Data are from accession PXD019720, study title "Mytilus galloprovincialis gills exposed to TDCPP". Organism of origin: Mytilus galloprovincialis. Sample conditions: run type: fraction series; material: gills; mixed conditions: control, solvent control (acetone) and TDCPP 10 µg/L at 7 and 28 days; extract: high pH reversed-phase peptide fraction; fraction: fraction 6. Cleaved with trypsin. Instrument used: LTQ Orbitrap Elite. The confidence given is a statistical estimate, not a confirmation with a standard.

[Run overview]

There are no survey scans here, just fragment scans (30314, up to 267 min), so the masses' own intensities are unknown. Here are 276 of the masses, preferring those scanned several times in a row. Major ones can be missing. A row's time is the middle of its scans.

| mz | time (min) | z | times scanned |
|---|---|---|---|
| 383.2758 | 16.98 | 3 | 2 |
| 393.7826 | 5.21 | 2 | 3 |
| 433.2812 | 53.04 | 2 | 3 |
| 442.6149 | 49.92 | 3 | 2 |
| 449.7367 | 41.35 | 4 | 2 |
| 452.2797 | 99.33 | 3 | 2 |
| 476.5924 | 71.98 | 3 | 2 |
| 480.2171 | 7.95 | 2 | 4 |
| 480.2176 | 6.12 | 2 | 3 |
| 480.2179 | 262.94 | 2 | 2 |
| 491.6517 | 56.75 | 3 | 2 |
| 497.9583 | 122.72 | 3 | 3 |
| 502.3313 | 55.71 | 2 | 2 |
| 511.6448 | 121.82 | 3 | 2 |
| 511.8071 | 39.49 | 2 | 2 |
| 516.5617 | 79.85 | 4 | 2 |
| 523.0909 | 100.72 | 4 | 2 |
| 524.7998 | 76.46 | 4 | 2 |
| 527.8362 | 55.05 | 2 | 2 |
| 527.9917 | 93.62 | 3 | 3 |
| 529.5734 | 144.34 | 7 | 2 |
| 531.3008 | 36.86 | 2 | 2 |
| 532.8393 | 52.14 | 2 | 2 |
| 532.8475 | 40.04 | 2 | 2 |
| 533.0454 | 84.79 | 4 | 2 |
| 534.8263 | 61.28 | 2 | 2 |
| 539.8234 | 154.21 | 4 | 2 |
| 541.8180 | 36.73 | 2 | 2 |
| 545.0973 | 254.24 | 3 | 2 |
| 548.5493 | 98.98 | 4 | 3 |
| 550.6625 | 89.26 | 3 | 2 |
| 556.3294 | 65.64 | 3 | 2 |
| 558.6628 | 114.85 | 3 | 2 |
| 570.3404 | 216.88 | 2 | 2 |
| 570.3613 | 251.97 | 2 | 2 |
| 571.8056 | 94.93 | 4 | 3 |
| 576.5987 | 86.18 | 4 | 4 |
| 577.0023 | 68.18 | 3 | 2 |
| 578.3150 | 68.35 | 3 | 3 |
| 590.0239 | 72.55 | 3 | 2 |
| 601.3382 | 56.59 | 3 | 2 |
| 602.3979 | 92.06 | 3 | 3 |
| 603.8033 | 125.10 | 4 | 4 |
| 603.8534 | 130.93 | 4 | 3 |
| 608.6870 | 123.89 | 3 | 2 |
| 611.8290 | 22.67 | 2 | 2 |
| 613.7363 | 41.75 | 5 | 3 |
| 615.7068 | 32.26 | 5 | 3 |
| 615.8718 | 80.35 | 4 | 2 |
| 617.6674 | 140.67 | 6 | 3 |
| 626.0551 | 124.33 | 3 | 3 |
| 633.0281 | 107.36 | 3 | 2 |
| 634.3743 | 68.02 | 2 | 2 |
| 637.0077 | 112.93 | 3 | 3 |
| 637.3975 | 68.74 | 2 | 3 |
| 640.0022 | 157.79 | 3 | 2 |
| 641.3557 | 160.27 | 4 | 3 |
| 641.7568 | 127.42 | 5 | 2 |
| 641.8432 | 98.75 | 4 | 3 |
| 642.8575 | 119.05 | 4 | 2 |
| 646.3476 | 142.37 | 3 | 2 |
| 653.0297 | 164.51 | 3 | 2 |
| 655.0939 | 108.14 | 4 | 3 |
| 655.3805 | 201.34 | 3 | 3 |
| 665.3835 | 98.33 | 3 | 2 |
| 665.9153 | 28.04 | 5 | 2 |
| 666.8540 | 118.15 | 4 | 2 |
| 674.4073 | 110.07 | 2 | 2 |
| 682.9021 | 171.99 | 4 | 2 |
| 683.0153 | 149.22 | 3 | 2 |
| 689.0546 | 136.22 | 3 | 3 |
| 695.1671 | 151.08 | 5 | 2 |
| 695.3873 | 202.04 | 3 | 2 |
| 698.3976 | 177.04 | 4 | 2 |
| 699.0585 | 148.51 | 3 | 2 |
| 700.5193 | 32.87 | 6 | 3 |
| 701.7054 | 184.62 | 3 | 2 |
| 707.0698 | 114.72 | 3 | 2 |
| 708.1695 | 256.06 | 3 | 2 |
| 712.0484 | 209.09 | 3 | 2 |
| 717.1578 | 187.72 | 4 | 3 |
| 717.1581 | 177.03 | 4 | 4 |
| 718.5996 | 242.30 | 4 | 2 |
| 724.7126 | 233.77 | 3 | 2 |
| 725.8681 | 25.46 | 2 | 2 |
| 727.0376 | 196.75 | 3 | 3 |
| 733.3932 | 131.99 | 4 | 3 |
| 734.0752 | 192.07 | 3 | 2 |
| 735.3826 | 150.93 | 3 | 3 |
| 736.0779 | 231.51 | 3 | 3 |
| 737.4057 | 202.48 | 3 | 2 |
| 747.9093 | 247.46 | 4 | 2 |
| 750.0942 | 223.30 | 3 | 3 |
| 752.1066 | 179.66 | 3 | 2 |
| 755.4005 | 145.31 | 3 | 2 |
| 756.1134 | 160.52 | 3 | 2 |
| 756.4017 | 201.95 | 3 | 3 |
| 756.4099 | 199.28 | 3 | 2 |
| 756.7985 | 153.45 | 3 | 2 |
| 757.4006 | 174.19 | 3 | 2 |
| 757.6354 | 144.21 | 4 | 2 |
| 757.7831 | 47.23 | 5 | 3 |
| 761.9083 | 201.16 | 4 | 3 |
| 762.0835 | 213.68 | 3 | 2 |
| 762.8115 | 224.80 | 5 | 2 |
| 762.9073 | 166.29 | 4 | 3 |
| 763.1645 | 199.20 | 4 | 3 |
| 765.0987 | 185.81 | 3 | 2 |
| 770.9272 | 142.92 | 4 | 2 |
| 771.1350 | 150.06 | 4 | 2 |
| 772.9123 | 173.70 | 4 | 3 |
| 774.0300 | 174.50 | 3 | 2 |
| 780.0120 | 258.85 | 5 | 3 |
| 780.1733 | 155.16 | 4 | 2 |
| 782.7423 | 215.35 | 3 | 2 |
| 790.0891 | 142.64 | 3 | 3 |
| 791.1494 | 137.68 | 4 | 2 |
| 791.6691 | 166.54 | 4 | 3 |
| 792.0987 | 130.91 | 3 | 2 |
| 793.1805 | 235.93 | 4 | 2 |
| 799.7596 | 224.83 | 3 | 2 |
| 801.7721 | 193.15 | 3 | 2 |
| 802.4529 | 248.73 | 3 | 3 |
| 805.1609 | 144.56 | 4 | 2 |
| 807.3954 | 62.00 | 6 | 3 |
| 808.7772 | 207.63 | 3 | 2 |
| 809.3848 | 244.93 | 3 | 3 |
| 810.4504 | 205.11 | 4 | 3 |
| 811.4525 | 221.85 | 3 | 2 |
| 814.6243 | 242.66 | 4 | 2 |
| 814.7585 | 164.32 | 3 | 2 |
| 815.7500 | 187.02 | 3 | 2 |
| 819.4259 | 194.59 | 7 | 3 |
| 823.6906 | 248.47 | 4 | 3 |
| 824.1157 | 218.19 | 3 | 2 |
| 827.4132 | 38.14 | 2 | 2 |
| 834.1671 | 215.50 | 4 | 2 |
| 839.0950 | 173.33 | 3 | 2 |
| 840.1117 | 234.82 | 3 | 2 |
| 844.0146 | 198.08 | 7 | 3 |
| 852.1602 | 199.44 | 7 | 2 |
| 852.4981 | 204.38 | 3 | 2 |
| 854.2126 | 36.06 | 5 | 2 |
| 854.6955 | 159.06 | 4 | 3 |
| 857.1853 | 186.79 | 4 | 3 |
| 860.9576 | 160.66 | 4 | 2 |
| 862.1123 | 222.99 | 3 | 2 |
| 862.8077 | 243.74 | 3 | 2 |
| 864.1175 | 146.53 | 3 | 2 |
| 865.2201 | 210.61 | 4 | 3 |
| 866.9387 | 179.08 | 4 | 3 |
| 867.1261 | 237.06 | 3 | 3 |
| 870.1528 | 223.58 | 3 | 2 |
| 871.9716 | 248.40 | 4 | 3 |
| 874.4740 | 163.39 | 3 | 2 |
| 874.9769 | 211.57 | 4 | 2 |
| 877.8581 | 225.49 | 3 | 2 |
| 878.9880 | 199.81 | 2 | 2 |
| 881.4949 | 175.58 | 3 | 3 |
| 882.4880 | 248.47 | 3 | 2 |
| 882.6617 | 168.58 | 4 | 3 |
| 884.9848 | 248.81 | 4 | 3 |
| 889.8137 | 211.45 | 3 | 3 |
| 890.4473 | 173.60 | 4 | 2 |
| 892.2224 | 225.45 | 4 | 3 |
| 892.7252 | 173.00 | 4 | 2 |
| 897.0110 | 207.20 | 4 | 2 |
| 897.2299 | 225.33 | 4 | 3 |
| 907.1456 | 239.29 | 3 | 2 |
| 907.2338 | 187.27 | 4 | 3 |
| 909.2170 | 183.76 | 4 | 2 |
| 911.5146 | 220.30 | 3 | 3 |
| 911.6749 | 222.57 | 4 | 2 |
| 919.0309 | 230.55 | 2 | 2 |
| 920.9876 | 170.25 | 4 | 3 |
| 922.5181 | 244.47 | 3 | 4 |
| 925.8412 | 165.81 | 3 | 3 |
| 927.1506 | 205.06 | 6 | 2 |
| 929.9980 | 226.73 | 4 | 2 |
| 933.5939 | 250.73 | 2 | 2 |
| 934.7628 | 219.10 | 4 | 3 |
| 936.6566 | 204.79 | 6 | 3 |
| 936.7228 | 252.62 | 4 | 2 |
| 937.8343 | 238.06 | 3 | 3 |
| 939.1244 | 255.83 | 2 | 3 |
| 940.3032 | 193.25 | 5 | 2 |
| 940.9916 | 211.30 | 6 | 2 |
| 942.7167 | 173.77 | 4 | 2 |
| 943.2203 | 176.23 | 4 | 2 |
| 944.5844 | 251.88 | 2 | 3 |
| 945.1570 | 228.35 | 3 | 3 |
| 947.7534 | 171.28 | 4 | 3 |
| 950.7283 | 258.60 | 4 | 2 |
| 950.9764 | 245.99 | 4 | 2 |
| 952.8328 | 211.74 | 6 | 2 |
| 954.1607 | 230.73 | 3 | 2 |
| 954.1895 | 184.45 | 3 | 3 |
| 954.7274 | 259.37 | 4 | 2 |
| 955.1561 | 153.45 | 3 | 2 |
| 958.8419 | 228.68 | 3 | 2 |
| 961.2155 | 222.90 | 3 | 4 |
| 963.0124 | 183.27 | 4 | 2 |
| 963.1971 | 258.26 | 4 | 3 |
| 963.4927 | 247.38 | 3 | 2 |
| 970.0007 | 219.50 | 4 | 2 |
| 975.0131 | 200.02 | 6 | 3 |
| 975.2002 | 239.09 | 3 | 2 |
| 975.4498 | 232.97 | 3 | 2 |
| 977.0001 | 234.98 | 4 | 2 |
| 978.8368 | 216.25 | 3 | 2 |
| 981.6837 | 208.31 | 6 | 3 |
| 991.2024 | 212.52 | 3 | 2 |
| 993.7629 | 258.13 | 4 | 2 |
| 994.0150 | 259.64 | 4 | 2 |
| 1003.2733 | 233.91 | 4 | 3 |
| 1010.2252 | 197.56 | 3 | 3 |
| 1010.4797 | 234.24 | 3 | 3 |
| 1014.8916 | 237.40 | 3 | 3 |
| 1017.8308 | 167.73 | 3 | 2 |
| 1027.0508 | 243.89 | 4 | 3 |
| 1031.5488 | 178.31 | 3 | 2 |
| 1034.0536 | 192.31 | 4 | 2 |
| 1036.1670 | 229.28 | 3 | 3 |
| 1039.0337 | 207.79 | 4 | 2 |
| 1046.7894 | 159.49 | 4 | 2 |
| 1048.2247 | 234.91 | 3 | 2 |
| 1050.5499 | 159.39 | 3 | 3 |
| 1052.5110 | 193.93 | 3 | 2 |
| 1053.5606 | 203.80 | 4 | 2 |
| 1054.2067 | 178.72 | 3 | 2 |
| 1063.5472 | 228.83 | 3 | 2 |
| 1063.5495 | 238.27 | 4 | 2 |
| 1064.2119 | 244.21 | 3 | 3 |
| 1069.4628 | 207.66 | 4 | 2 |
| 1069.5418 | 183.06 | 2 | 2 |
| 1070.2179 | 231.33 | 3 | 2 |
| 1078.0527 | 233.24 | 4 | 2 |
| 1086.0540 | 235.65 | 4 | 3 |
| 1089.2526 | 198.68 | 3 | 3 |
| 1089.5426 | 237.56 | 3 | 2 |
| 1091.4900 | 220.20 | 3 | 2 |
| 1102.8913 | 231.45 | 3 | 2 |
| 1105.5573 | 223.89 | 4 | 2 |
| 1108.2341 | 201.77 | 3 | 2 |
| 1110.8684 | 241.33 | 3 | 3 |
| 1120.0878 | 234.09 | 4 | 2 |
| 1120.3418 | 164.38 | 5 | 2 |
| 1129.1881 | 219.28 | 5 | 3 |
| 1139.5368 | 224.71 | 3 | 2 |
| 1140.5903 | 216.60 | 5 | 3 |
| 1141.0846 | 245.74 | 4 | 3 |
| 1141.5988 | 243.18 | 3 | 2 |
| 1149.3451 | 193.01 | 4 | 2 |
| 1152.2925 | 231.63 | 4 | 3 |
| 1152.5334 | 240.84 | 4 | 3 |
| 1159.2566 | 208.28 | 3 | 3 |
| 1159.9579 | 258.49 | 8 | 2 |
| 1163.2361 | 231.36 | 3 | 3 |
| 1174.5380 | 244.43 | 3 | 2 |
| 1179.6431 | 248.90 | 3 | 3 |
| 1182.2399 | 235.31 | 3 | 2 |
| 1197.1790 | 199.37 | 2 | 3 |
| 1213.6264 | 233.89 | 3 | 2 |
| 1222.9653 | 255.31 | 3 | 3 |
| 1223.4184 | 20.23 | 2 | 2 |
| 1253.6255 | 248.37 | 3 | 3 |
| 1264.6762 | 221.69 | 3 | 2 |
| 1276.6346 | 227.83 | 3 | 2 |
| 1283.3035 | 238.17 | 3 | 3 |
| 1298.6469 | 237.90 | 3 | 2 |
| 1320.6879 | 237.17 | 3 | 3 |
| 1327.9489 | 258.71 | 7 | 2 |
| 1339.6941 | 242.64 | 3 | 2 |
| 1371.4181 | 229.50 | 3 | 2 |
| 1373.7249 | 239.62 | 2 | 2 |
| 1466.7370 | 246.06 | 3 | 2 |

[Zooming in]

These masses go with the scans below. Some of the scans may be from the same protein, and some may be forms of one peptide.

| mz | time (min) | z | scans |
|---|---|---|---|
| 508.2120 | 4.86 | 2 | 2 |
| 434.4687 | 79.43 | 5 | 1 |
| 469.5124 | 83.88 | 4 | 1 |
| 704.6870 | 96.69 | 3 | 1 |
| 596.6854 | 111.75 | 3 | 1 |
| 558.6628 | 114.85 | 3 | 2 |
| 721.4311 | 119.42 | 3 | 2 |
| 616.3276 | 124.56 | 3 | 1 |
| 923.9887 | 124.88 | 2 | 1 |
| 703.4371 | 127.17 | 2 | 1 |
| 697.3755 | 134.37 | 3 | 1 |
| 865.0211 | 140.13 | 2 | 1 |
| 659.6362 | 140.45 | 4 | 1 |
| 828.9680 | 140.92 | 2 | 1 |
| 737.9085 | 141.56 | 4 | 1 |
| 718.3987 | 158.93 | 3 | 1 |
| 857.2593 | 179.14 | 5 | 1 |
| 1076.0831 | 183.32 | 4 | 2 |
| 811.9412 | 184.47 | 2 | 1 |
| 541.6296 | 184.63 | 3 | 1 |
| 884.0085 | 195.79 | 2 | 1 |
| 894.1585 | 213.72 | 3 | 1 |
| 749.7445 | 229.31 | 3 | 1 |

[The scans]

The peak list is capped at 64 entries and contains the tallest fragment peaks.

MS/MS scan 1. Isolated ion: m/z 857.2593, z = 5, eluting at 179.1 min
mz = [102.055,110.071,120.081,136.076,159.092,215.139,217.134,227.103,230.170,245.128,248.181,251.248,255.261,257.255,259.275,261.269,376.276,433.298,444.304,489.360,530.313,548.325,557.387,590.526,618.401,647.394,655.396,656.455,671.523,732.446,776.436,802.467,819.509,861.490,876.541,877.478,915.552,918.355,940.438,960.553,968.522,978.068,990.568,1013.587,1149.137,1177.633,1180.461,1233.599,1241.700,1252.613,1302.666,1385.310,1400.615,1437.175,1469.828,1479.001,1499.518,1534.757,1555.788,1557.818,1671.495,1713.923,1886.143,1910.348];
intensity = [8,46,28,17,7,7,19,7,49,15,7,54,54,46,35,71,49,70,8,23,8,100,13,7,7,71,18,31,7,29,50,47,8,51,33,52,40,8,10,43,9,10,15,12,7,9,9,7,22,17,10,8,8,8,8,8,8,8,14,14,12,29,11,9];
Assignment: [TMT6plex]-TLLVYGHLDVQPAHK[TMT6plex]DDGWDTEPFVLTEVDGK[TMT6plex], probability 0.90
Explained peaks: 102.055 = immonium E | 110.071 = immonium H | 120.081 = immonium F | 136.076 = immonium Y | 159.092 = immonium W | 215.139 = internal LT | 217.134 = internal PF-CO | 227.103 = internal EP | 230.170 = whole tag | 245.128 = internal PF | 376.276 = y1 | 433.298 = y2 | 444.304 = b2 | 530.313 = y3-H2O | 548.325 = y3 | 557.387 = b3 | 647.394 = y4 | 656.455 = b4 | 776.436 = y5 | 876.541 = b6 | 877.478 = y6 | 990.568 = y7 | 1241.700 = b9

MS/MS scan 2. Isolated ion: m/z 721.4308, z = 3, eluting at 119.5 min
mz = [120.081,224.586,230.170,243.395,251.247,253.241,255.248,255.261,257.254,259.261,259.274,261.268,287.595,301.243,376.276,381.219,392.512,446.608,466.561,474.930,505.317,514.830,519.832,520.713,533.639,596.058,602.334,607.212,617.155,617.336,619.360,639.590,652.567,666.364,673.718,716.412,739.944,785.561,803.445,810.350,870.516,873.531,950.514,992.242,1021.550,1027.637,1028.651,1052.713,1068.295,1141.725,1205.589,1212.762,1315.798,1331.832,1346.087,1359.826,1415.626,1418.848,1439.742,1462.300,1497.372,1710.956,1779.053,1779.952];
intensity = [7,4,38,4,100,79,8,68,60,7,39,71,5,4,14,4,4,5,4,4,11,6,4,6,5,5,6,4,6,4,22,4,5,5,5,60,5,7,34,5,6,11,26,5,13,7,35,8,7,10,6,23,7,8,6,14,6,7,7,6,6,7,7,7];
Assignment: [TMT6plex]-VK[TMT6plex]VQDLAFSPNEK[TMT6plex], probability 0.99
Explained peaks: 120.081 = immonium F | 230.170 = whole tag | 301.243 = a1 | 376.276 = y1 | 505.317 = y2 | 514.830 = b5²⁺ | 602.334 = y3-NH3 | 619.360 = y3 | 716.412 = y4 | 785.561 = b3 | 803.445 = y5 | 950.514 = y6 | 1021.550 = y7 | 1028.651 = b5 | 1141.725 = b6 | 1212.762 = b7 | 1359.826 = b8

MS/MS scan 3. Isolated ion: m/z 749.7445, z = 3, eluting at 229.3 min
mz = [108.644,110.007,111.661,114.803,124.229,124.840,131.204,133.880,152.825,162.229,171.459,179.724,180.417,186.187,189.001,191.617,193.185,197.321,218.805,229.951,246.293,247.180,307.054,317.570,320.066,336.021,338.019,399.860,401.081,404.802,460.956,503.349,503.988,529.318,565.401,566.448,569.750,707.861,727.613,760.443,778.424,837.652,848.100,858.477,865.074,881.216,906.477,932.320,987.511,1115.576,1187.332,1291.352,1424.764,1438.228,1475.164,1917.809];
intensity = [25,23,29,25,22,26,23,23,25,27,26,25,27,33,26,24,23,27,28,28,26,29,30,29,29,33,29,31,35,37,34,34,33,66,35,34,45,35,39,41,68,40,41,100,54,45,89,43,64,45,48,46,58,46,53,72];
Assignment: [TMT6plex]-EIGLTDEQIIQSIFNAAR, probability 0.90
Explained peaks: 529.318 = b3 | 778.424 = y7 | 858.477 = b6 | 906.477 = y8 | 987.511 = b7 | 1115.576 = b8

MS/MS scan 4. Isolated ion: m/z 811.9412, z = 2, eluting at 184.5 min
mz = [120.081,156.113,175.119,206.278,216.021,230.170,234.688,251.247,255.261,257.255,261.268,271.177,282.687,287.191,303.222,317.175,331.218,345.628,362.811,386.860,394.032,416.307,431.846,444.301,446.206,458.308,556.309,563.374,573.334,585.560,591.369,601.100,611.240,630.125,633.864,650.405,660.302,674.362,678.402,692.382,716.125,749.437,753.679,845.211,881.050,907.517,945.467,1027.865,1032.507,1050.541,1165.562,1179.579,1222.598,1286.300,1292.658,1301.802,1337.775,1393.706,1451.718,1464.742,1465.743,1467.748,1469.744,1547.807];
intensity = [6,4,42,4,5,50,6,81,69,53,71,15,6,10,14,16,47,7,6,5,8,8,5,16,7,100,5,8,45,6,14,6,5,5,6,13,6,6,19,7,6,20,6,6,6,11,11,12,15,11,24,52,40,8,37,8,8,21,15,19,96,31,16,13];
Assignment: [TMT6plex]-TIFSAWDDGIIR, probability 0.99
Explained peaks: 120.081 = immonium F | 175.119 = y1 | 230.170 = whole tag | 271.177 = y2-NH3 | 303.222 = a1 | 331.218 = b1 | 416.307 = a2 | 444.301 = b2 | 458.308 = y4 | 556.309 = y5-NH3 | 563.374 = a3 | 573.334 = y5 | 591.369 = b3 | 650.405 = a4 | 678.402 = b4 | 749.437 = b5 | 945.467 = y8 | 1032.507 = y9 | 1050.541 = b7 | 1165.562 = b8 | 1179.579 = y10 | 1222.598 = b9 | 1292.658 = y11

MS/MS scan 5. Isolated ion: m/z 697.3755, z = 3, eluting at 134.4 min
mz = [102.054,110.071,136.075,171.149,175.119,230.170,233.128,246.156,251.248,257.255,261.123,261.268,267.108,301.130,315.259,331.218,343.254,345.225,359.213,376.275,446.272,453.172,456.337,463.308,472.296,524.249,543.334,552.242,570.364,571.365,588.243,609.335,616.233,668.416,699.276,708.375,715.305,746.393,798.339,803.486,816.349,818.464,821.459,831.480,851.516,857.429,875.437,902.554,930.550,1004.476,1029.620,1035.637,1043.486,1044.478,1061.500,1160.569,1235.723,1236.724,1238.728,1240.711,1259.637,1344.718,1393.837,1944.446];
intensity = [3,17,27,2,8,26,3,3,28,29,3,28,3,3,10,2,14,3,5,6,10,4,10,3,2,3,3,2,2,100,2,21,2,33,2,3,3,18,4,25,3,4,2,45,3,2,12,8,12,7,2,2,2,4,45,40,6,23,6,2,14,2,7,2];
Assignment: [TMT6plex]-ILDPYVVGEEHYTVAR, probability 0.99
Explained peaks: 102.054 = immonium E | 110.071 = immonium H | 136.075 = immonium Y | 175.119 = y1 | 230.170 = whole tag | 233.128 = internal PY-CO | 246.156 = y2 | 261.123 = internal PY | 267.108 = internal EH | 301.130 = internal HY | 315.259 = a1 | 343.254 = b1 | 345.225 = y3 | 446.272 = y4 | 453.172 = internal GEEH | 456.337 = b2 | 571.365 = b3 | 609.335 = y5 | 668.416 = b4 | 746.393 = y6 | 803.486 = a5 | 831.480 = b5 | 857.429 = y7-H2O | 875.437 = y7 | 902.554 = a6 | 930.550 = b6 | 1004.476 = y8 | 1029.620 = b7 | 1043.486 = y9-H2O | 1044.478 = y9-NH3 | 1061.500 = y9 | 1160.569 = y10 | 1259.637 = y11 | 1344.718 = b10
Probably co-isolated: [TMT6plex]-ELAFQISK[TMT6plex], charge 2, m/z 697.43; its peaks: 376.275 = y1 | 463.308 = y2 | 472.296 = b2 | 543.334 = b3 | 818.464 = b5 | 851.516 = y5 | 1035.637 = y7

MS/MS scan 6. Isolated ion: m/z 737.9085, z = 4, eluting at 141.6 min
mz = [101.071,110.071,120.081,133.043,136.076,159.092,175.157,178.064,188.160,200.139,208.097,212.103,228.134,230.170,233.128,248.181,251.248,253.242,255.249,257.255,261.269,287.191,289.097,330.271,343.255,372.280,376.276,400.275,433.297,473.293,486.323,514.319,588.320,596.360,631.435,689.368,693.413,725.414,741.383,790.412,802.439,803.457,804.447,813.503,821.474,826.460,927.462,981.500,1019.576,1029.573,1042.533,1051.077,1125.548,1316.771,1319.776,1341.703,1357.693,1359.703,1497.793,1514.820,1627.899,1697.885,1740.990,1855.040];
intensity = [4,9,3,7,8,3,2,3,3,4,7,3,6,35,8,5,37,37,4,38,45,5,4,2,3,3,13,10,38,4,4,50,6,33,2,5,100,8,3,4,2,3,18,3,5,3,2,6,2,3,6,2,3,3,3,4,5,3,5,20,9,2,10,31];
Assignment: [TMT6plex]-GLNPNTTDK[TMT6plex]DLINLC[Carbamidomethyl]QPYGK[TMT6plex], probability 0.99
Explained peaks: 101.071 = immonium Q | 133.043 = immonium C(cam) | 136.076 = immonium Y | 200.139 = internal LN-CO | 212.103 = internal NP | 228.134 = internal LN | 230.170 = whole tag | 287.191 = b1 | 289.097 = internal C[Carbamidomethyl]Q | 372.280 = a2 | 376.276 = y1 | 400.275 = b2 | 433.297 = y2 | 473.293 = internal DK[TMT6plex] | 486.323 = a3 | 514.319 = b3 | 588.320 = internal DK[TMT6plex]D | 596.360 = y3 | 689.368 = internal TDK[TMT6plex]D | 693.413 = y4 | 725.414 = b5 | 804.447 = y5-NH3 | 821.474 = y5 | 826.460 = b6 | 981.500 = y6 | 1042.533 = b8 | 1497.793 = b10-NH3 | 1514.820 = b10 | 1627.899 = b11 | 1740.990 = b12 | 1855.040 = b13

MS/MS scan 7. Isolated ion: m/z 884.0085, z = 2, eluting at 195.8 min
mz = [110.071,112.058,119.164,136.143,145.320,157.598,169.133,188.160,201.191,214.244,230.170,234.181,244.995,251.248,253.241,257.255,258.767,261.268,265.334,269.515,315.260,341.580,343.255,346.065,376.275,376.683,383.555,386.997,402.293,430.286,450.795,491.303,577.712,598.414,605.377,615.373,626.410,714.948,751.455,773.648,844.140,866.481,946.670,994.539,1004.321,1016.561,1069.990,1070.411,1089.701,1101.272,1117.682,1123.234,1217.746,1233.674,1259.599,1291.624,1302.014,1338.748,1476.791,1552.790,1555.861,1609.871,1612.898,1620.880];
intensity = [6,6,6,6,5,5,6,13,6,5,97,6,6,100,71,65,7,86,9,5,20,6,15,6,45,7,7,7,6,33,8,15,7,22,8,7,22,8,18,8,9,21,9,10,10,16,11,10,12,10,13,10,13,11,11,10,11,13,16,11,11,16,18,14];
Assignment: [TMT6plex]-LSPVFQDFLDK[TMT6plex], probability 0.99
Explained peaks: 230.170 = whole tag | 315.260 = a1 | 343.255 = b1 | 376.275 = y1 | 402.293 = a2 | 430.286 = b2 | 491.303 = y2 | 598.414 = a4 | 626.410 = b4 | 751.455 = y4 | 866.481 = y5 | 994.539 = y6 | 1016.561 = b7

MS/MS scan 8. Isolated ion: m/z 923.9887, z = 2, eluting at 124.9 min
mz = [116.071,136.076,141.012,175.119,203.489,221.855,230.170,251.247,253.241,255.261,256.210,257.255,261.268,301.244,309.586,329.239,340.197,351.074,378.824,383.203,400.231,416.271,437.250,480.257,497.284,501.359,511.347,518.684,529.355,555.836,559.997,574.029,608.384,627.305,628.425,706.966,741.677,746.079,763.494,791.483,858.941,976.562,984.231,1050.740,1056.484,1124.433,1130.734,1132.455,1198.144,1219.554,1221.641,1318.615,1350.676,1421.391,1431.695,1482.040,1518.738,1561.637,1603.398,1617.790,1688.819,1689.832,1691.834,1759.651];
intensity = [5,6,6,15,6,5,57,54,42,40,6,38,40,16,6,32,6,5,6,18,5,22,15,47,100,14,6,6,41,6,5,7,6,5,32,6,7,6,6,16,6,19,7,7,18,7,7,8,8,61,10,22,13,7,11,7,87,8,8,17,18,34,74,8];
Assignment: [TMT6plex]-VSLVYGQMNEPPGAR, probability 0.99
Explained peaks: 136.076 = immonium Y | 175.119 = y1 | 230.170 = whole tag | 301.244 = a1 | 329.239 = b1 | 383.203 = y4-NH3 | 400.231 = y4 | 416.271 = b2 | 480.257 = y5-NH3 | 497.284 = y5 | 501.359 = a3 | 511.347 = b3-H2O | 529.355 = b3 | 628.425 = b4 | 763.494 = a5 | 791.483 = b5 | 976.562 = b7 | 1056.484 = y10 | 1219.554 = y11 | 1221.641 = b9 | 1318.615 = y12 | 1350.676 = b10 | 1431.695 = y13 | 1518.738 = y14

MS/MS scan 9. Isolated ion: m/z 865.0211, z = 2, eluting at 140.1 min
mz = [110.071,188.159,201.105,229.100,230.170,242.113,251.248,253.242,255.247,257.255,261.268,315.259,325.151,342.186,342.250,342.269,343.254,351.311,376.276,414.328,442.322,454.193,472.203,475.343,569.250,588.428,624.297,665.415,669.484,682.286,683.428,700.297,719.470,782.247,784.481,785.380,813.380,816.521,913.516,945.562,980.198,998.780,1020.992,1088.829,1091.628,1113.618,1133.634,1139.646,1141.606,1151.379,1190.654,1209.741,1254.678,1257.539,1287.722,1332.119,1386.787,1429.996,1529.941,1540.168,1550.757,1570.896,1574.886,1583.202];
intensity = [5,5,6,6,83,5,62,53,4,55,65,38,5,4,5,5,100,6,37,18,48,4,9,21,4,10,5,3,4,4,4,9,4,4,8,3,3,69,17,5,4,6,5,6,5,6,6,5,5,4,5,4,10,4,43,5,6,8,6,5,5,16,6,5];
Assignment: [TMT6plex]-LVPGSTEPMIVK[TMT6plex], probability 0.99
Explained peaks: 201.105 = internal PM-CO | 229.100 = internal PM | 230.170 = whole tag | 242.113 = internal PGS | 315.259 = a1 | 342.186 = internal PMI | 343.254 = b1 | 376.276 = y1 | 414.328 = a2 | 442.322 = b2 | 472.203 = internal PGSTE | 475.343 = y2 | 588.428 = y3 | 665.415 = b5-H2O | 683.428 = b5 | 719.470 = y4 | 784.481 = b6 | 816.521 = y5 | 913.516 = b7 | 945.562 = y6 | 1113.618 = a9 | 1133.634 = y8 | 1141.606 = b9 | 1190.654 = y9 | 1287.722 = y10 | 1386.787 = y11

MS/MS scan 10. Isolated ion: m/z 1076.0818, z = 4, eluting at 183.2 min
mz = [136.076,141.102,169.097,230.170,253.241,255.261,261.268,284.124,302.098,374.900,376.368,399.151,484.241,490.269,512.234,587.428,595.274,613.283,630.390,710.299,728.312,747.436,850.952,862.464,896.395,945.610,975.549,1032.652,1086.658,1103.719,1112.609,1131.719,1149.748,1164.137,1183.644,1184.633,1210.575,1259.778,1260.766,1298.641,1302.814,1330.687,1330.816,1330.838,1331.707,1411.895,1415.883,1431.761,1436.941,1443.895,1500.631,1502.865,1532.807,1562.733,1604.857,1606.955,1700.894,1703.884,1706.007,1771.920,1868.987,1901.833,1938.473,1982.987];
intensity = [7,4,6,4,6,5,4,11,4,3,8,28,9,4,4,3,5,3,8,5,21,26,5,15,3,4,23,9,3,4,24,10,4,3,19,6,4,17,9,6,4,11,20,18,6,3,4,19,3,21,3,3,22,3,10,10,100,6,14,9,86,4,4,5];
Assignment: [TMT6plex]-K[TMT6plex]GSITSVQAIYVPADDLTDPAPATTFAHLDATTVLSR, probability 0.99
Explained peaks: 136.076 = immonium Y | 141.102 = internal PA-CO | 169.097 = internal PA | 230.170 = whole tag | 284.124 = internal PAD | 302.098 = internal ADD | 399.151 = internal PADD | 512.234 = internal PADDL | 587.428 = b1 | 613.283 = internal PADDLT | 630.390 = b8²⁺ | 747.436 = y7 | 850.952 = y16²⁺ | 862.464 = y8 | 945.610 = b5 | 975.549 = y9 | 1032.652 = b6 | 1103.719 = a7 | 1112.609 = y10 | 1131.719 = b7 | 1183.644 = y11 | 1259.778 = b8 | 1298.641 = y25²⁺ | 1302.814 = a9 | 1330.816 = b9 | 1431.761 = y13 | 1443.895 = b10 | 1532.807 = y14 | 1606.955 = b11 | 1700.894 = y16 | 1706.007 = b12 | 1771.920 = y17 | 1868.987 = y18

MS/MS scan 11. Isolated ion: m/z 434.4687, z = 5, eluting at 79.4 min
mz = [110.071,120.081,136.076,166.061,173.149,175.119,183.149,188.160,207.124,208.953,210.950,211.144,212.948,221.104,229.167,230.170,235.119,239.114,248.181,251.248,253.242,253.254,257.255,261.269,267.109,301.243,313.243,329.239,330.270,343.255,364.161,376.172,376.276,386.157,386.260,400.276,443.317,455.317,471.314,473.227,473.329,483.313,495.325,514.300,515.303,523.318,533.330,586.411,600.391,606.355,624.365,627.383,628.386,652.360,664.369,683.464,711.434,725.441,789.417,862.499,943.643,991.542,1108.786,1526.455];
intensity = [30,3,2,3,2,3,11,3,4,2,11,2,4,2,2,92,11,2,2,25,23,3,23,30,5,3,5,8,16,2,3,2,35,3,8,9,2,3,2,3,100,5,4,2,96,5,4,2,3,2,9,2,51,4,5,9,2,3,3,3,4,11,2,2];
Assignment: [TMT6plex]-VADLPHEHK[TMT6plex]PLPK[TMT6plex], probability 0.99
Explained peaks: 110.071 = immonium H | 183.149 = internal LP-CO | 207.124 = internal PH-CO | 211.144 = internal LP | 230.170 = whole tag | 235.119 = internal PH | 239.114 = internal HE-CO | 267.109 = internal HE | 301.243 = a1 | 329.239 = b1 | 364.161 = internal PHE | 376.276 = y1 | 400.276 = b2 | 455.317 = y2-H2O | 473.329 = y2 | 495.325 = internal HK[TMT6plex] | 515.303 = b3 | 586.411 = y3 | 600.391 = a4 | 606.355 = internal EHK[TMT6plex]-H2O | 624.365 = internal EHK[TMT6plex] | 628.386 = b4 | 683.464 = y4 | 725.441 = b5 | 862.499 = b6 | 991.542 = b7

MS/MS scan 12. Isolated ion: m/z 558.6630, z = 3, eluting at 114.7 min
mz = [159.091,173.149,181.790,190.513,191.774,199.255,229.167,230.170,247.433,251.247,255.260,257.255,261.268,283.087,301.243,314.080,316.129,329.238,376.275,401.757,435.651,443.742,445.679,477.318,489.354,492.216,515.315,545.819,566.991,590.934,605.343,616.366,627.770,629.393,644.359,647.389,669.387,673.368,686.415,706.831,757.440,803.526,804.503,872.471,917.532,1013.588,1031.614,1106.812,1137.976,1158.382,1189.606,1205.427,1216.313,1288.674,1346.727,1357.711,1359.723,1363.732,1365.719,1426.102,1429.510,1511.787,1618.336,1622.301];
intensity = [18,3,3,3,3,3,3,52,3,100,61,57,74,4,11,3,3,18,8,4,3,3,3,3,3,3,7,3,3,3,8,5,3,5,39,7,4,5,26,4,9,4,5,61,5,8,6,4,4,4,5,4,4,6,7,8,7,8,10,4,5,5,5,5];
Assignment: [TMT6plex]-VWELDVGNRK[TMT6plex], probability 0.99
Explained peaks: 159.091 = immonium W | 230.170 = whole tag | 301.243 = a1 | 329.238 = b1 | 376.275 = y1 | 401.757 = y5²⁺ | 515.315 = b2 | 616.366 = a3 | 629.393 = y3-NH3 | 644.359 = b3 | 673.368 = y9²⁺ | 686.415 = y4-NH3 | 757.440 = b4 | 872.471 = b5 | 917.532 = y6 | 1013.588 = y7-NH3

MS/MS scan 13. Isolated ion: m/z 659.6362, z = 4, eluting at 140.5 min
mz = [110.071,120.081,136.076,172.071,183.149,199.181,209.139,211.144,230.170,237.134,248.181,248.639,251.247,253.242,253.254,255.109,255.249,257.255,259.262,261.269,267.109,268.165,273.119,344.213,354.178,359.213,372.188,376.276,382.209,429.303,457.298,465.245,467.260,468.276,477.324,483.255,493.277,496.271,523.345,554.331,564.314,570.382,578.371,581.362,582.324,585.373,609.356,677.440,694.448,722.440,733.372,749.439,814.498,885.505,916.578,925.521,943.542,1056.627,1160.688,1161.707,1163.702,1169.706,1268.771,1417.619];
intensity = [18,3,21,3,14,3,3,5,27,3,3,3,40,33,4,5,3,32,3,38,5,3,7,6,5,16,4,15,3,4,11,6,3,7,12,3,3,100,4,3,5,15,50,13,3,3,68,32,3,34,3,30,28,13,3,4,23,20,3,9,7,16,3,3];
Assignment: [TMT6plex]-EHLIYPLGNTVIIEHVTTK[TMT6plex], probability 0.99
Explained peaks: 110.071 = immonium H | 136.076 = immonium Y | 172.071 = internal GN | 183.149 = internal PL-CO | 209.139 = internal HV-CO | 211.144 = internal PL | 230.170 = whole tag | 237.134 = internal HV | 248.639 = b2²⁺ | 255.109 = internal GNT-H2O | 267.109 = internal EH | 268.165 = internal PLG | 273.119 = internal GNT | 359.213 = b1 | 372.188 = internal GNTV | 376.276 = y1 | 382.209 = internal PLGN | 468.276 = a2 | 477.324 = y2 | 483.255 = internal PLGNT | 493.277 = internal IIEH | 496.271 = b2 | 578.371 = y3 | 581.362 = a3 | 582.324 = internal PLGNTV | 609.356 = b3 | 677.440 = y4 | 694.448 = a4 | 722.440 = b4 | 814.498 = y5 | 885.505 = b5 | 925.521 = y6-H2O | 943.542 = y6 | 1056.627 = y7 | 1169.706 = y8 | 1268.771 = y9

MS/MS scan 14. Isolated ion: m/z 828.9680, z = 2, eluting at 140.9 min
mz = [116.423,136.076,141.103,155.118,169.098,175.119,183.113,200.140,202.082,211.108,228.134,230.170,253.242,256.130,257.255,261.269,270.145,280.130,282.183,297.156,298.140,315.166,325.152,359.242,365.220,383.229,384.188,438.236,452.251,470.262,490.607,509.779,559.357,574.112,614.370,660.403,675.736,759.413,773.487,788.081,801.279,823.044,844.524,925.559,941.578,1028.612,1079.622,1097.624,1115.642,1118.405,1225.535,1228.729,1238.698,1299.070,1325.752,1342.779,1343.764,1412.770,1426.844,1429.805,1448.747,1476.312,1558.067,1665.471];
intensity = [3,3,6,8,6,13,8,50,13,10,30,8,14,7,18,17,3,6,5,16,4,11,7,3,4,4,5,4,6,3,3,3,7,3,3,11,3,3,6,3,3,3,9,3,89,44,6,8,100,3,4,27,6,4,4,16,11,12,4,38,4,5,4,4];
Assignment: NLSNLSSPAITSIALR, probability 0.99
Explained peaks: 141.103 = internal PA-CO | 169.098 = internal PA | 175.119 = y1 | 200.140 = a2 | 202.082 = internal SN | 211.108 = b2-NH3 | 228.134 = b2 | 256.130 = internal SPA | 282.183 = internal PAI | 297.156 = b3-H2O | 298.140 = b3-NH3 | 315.166 = b3 | 359.242 = y3 | 383.229 = internal PAIT | 470.262 = internal PAITS | 559.357 = y5 | 660.403 = y6 | 773.487 = y7 | 844.524 = y8 | 941.578 = y9 | 1028.612 = y10 | 1097.624 = y11-H2O | 1115.642 = y11 | 1228.729 = y12 | 1325.752 = y13-NH3 | 1342.779 = y13 | 1412.770 = y14-NH3 | 1429.805 = y14

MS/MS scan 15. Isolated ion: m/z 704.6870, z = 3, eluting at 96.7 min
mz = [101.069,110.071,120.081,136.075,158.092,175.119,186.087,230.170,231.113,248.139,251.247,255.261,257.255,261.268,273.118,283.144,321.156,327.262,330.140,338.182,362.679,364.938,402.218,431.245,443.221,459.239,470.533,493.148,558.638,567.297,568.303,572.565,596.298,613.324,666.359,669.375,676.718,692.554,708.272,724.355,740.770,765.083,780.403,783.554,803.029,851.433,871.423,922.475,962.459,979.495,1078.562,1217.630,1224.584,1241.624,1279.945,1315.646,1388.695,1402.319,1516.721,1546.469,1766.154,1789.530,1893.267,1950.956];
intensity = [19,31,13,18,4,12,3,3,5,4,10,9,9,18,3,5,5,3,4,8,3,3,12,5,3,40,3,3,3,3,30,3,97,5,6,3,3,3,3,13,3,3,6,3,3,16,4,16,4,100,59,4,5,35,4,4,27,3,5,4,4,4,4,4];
Assignment: [TMT6plex]-GDGHQFYVGAANSQIYR, probability 0.99
Explained peaks: 101.069 = immonium Q | 110.071 = immonium H | 120.081 = immonium F | 136.075 = immonium Y | 158.092 = y1-NH3 | 175.119 = y1 | 186.087 = internal AN | 230.170 = whole tag | 273.118 = internal ANS | 321.156 = y2-NH3 | 330.140 = internal NSQ | 338.182 = y2 | 362.679 = b5²⁺ | 402.218 = b2 | 431.245 = a3 | 443.221 = internal NSQI | 459.239 = b3 | 568.303 = a4 | 596.298 = b4 | 666.359 = y5 | 724.355 = b5 | 780.403 = y6 | 851.433 = y7 | 871.423 = b6 | 922.475 = y8 | 962.459 = y9-NH3 | 979.495 = y9 | 1078.562 = y10 | 1241.624 = y11 | 1388.695 = y12

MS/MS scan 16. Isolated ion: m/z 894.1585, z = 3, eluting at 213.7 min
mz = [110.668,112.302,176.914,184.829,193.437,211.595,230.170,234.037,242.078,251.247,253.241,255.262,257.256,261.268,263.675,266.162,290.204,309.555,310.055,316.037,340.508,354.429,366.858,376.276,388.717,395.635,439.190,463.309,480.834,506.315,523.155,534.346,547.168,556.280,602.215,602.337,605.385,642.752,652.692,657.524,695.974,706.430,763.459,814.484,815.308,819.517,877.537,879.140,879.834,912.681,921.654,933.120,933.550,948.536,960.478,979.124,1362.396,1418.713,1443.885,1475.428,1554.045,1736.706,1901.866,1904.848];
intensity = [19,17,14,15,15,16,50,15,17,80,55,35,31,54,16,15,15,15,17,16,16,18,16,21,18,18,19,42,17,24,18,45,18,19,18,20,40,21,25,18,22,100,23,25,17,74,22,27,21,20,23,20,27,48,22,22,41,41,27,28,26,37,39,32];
Assignment: [TMT6plex]-YLVTLGGQDDGSVVVWDLASK[TMT6plex], probability 0.90
Explained peaks: 230.170 = whole tag | 376.276 = y1 | 463.309 = y2 | 506.315 = b2 | 534.346 = y3 | 605.385 = b3 | 706.430 = b4 | 819.517 = b5 | 933.550 = b7 | 948.536 = y6 | 1418.713 = b12-NH3

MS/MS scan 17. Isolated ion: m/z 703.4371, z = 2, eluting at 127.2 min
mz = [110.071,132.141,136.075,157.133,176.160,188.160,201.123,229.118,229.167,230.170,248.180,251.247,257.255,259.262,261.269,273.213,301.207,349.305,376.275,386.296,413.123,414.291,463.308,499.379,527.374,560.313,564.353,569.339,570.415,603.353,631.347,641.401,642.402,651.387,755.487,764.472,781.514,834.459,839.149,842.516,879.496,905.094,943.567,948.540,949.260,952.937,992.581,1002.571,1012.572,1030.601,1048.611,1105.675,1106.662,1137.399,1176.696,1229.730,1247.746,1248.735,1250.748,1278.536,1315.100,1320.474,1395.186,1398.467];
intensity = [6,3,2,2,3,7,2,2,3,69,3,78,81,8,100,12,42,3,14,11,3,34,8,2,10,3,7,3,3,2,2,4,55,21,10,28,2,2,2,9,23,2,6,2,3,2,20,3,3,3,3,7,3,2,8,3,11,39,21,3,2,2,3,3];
Assignment: [TMT6plex]-AIIDLSTSK[TMT6plex], probability 0.99
Explained peaks: 230.170 = whole tag | 273.213 = a1 | 301.207 = b1 | 376.275 = y1 | 386.296 = a2 | 414.291 = b2 | 463.308 = y2 | 499.379 = a3 | 527.374 = b3 | 564.353 = y3 | 642.402 = b4 | 651.387 = y4 | 755.487 = b5 | 764.472 = y5 | 842.516 = b6 | 879.496 = y6 | 943.567 = b7 | 992.581 = y7 | 1030.601 = b8 | 1105.675 = y8

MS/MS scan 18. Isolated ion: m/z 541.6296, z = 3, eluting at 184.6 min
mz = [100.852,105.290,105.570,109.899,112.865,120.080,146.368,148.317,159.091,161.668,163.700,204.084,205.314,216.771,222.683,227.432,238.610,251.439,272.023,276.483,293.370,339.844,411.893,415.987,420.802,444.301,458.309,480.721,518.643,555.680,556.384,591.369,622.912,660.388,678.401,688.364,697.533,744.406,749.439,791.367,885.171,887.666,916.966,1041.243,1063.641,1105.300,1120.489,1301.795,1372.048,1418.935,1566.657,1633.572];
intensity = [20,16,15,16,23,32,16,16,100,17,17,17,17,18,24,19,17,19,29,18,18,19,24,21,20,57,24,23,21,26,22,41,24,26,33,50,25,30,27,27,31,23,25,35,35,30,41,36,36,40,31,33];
Same neutral mass as scan 4, in a different charge state and at about the same time. The peaks in common include scan 4's b2, b3, b4, b5 and y4.
Assignment: [TMT6plex]-TIFSAWDDGIIR, probability 0.99
Explained peaks: 120.080 = immonium F | 159.091 = immonium W | 444.301 = b2 | 458.309 = y4 | 591.369 = b3 | 660.388 = b4-H2O | 678.401 = b4 | 688.364 = y6 | 749.439 = b5

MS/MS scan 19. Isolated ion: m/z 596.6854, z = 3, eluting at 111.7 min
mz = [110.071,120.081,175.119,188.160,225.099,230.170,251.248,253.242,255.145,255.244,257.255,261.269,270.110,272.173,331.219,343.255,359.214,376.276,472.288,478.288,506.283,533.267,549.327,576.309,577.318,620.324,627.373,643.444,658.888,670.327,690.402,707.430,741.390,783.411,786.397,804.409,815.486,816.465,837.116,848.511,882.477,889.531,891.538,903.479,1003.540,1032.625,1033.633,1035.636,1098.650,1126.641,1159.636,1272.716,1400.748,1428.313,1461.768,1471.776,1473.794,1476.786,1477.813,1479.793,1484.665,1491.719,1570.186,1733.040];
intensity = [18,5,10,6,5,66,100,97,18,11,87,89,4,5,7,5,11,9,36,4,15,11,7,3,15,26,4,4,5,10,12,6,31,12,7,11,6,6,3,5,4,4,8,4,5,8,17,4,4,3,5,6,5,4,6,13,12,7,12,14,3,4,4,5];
Assignment: [TMT6plex]-EFAIK[TMT6plex]PGDISPR, probability 0.99
Explained peaks: 120.081 = immonium F | 175.119 = y1 | 230.170 = whole tag | 255.145 = y2-NH3 | 272.173 = y2 | 331.219 = a1 | 359.214 = b1 | 472.288 = y4 | 478.288 = a2 | 506.283 = b2 | 549.327 = a3 | 577.318 = b3 | 658.888 = b8²⁺ | 690.402 = b4 | 741.390 = y7 | 1098.650 = y8

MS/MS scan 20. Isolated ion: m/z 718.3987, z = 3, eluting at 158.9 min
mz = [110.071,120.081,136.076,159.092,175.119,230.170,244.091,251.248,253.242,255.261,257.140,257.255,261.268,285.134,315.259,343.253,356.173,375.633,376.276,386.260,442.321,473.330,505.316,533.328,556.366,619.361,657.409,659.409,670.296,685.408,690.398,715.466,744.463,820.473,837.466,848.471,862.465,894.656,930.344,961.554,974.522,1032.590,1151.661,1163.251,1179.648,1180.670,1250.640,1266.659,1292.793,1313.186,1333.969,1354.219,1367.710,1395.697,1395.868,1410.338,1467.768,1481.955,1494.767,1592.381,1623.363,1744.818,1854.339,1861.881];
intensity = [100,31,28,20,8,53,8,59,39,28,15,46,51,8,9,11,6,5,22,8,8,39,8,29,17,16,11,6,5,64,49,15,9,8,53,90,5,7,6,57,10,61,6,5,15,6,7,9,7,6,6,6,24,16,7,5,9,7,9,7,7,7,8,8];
Assignment: [TMT6plex]-LVNEYLAFHFANEK[TMT6plex], probability 0.99
Explained peaks: 110.071 = immonium H | 120.081 = immonium F | 136.076 = immonium Y | 230.170 = whole tag | 244.091 = internal NE | 257.140 = internal FH-CO | 285.134 = internal FH | 315.259 = a1 | 343.253 = b1 | 356.173 = internal AFH | 376.276 = y1 | 442.321 = b2 | 505.316 = y2 | 556.366 = b3 | 619.361 = y3 | 657.409 = a4 | 685.408 = b4 | 690.398 = y4 | 820.473 = a5 | 837.466 = y5 | 848.471 = b5 | 961.554 = b6 | 974.522 = y6 | 1032.590 = b7 | 1151.661 = a8 | 1179.648 = b8

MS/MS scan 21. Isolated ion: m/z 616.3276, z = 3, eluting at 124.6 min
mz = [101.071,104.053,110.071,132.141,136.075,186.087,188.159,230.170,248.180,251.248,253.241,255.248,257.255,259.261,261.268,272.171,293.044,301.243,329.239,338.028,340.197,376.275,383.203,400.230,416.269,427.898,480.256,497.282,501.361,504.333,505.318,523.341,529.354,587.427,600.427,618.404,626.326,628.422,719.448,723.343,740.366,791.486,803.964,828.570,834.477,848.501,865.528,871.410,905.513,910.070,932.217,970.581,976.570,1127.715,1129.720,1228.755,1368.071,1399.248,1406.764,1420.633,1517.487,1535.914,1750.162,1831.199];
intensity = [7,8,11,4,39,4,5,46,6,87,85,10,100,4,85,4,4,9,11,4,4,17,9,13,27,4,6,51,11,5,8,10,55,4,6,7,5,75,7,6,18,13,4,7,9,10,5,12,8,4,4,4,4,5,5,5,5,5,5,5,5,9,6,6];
The same neutral mass as scan 8, at another charge and at about the same time. Recurring here: that scan's b1, b2, b3, b4, b5, b7, y4 and y5.
Assignment: [TMT6plex]-VSLVYGQMNEPPGAR, probability 0.99
Explained peaks: 101.071 = immonium Q | 104.053 = immonium M | 136.075 = immonium Y | 230.170 = whole tag | 301.243 = a1 | 329.239 = b1 | 383.203 = y4-NH3 | 400.230 = y4 | 416.269 = b2 | 480.256 = y5-NH3 | 497.282 = y5 | 501.361 = a3 | 529.354 = b3 | 600.427 = a4 | 626.326 = y6 | 628.422 = b4 | 723.343 = y7-NH3 | 740.366 = y7 | 791.486 = b5 | 848.501 = b6 | 871.410 = y8 | 976.570 = b7

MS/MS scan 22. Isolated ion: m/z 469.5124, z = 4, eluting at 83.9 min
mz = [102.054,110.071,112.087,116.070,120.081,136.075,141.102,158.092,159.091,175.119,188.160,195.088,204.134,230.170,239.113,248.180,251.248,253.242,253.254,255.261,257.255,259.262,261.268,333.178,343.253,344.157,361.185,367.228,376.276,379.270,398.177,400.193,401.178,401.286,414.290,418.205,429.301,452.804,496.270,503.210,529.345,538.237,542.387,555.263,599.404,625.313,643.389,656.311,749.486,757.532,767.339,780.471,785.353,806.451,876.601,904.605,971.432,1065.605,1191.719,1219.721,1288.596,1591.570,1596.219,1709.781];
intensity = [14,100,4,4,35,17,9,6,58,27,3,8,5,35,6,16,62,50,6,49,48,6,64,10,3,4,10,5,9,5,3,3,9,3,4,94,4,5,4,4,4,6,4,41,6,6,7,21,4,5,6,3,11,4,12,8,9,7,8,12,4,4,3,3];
Assignment: [TMT6plex]-K[TMT6plex]IGFWETHGGER, probability 0.99
Explained peaks: 102.054 = immonium E | 110.071 = immonium H | 112.087 = immonium R-NH3 | 120.081 = immonium F | 158.092 = y1-NH3 | 159.091 = immonium W | 175.119 = y1 | 195.088 = internal HG | 230.170 = whole tag | 239.113 = internal TH | 344.157 = y3-NH3 | 361.185 = y3 | 379.270 = b3²⁺ | 400.193 = y4-H2O | 401.178 = y4-NH3 | 418.205 = y4 | 452.804 = b4²⁺ | 538.237 = y5-NH3 | 555.263 = y5 | 656.311 = y6 | 757.532 = b3 | 767.339 = y7-H2O | 785.353 = y7 | 876.601 = a4 | 904.605 = b4 | 971.432 = y8 | 1219.721 = b6 | 1288.596 = y11

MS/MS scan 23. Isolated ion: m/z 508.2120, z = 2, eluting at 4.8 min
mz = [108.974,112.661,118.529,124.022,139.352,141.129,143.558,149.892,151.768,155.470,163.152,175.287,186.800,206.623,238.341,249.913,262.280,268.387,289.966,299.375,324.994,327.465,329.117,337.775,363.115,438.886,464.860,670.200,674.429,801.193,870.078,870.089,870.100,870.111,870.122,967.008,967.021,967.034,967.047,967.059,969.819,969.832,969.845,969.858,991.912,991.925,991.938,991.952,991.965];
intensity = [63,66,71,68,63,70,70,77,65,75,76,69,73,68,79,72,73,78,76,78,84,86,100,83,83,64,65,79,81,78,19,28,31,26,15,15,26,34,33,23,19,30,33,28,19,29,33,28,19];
Assignment: unknown

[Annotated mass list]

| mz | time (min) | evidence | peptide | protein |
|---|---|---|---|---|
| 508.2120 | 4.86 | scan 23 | unassigned | - |
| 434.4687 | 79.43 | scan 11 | [TMT6plex]-VADLPHEHK[TMT6plex]PLPK[TMT6plex] | non-specific serine/threonine protein kinase (A0A8B6E2E6) |
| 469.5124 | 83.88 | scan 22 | [TMT6plex]-K[TMT6plex]IGFWETHGGER | Cilia- and flagella-associated protein 52 (A0A8B6F1U6) |
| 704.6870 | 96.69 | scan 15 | [TMT6plex]-GDGHQFYVGAANSQIYR | Cilia- and flagella-associated protein 52 (A0A8B6F1U6) |
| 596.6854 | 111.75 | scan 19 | [TMT6plex]-EFAIK[TMT6plex]PGDISPR | Adenosine deaminase (A0A8B6FHJ8) |
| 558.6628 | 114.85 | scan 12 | [TMT6plex]-VWELDVGNRK[TMT6plex] | Cilia- and flagella-associated protein 52 (A0A8B6F1U6) |
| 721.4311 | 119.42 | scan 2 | [TMT6plex]-VK[TMT6plex]VQDLAFSPNEK[TMT6plex] | Cilia- and flagella-associated protein 52 (A0A8B6F1U6) |
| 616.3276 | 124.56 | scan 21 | [TMT6plex]-VSLVYGQMNEPPGAR | ATP synthase subunit beta (A0A8B6H7T7) |
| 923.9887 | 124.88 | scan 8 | [TMT6plex]-VSLVYGQMNEPPGAR | ATP synthase subunit beta (A0A8B6H7T7) |
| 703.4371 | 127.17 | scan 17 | [TMT6plex]-AIIDLSTSK[TMT6plex] | a variant or close relative of RRM domain-containing protein (A0A8B6ELI7) |
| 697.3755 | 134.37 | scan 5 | [TMT6plex]-ILDPYVVGEEHYTVAR | ATP synthase subunit beta (A0A8B6H7T7) |
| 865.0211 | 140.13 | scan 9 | [TMT6plex]-LVPGSTEPMIVK[TMT6plex] | RRM domain-containing protein (A0A8B6ELI7) |
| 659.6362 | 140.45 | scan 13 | [TMT6plex]-EHLIYPLGNTVIIEHVTTK[TMT6plex] | Cilia- and flagella-associated protein 52 (A0A8B6F1U6) |
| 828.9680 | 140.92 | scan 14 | NLSNLSSPAITSIALR | Cilia- and flagella-associated protein 52 (A0A8B6F1U6) |
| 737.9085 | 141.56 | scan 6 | [TMT6plex]-GLNPNTTDK[TMT6plex]DLINLC[Carbamidomethyl]QPYGK[TMT6plex] | RRM domain-containing protein (A0A8B6ELI7) |
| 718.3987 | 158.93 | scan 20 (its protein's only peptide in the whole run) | [TMT6plex]-LVNEYLAFHFANEK[TMT6plex] | Methyltransferase type 11 domain-containing protein (A0A8B6H7Z8) (rests on one peptide) |
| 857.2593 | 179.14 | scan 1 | [TMT6plex]-TLLVYGHLDVQPAHK[TMT6plex]DDGWDTEPFVLTEVDGK[TMT6plex] | Cytosolic nonspecific dipeptidase (A0A8B6FDT4) |
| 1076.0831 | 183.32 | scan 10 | [TMT6plex]-K[TMT6plex]GSITSVQAIYVPADDLTDPAPATTFAHLDATTVLSR | ATP synthase subunit beta (A0A8B6H7T7) |
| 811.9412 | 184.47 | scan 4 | [TMT6plex]-TIFSAWDDGIIR | Cilia- and flagella-associated protein 52 (A0A8B6F1U6) |
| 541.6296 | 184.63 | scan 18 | [TMT6plex]-TIFSAWDDGIIR | Cilia- and flagella-associated protein 52 (A0A8B6F1U6) |
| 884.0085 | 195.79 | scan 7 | [TMT6plex]-LSPVFQDFLDK[TMT6plex] | non-specific serine/threonine protein kinase (A0A8B6E2E6) |
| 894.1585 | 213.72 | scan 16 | [TMT6plex]-YLVTLGGQDDGSVVVWDLASK[TMT6plex] | Cilia- and flagella-associated protein 52 (A0A8B6F1U6) |
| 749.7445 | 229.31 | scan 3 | [TMT6plex]-EIGLTDEQIIQSIFNAAR | Adenosine deaminase (A0A8B6FHJ8) |

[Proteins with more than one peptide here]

- Scans 2, 4, 12, 13, 14, 15, 16, 18 and 22: 8 peptides of Cilia- and flagella-associated protein 52 (MGAL_10B001366, A0A8B6F1U6). These scans cover residues 35-53, 110-143, 182-191, 299-331, 430-441 and 580-591 of its 677 residues.
- Scans 3 and 19: 2 peptides of Adenosine deaminase (MGAL_10B079906, A0A8B6FHJ8). These scans cover residues 111-122 and 310-327 of its 927 residues.
- Scans 5, 8, 10 and 21: 3 peptides of ATP synthase subunit beta (MGAL_10B034457, A0A8B6H7T7). These scans cover residues 291-305, 377-413 and 433-448 of its 554 residues.
- Scans 6, 9 and 17: 3 peptides of RRM domain-containing protein (MGAL_10B046523, A0A8B6ELI7) or of its close relatives.
- Scans 7 and 11: 2 peptides of non-specific serine/threonine protein kinase (MGAL_10B034159, A0A8B6E2E6). These scans cover residues 22-34 and 472-482 of its 526 residues.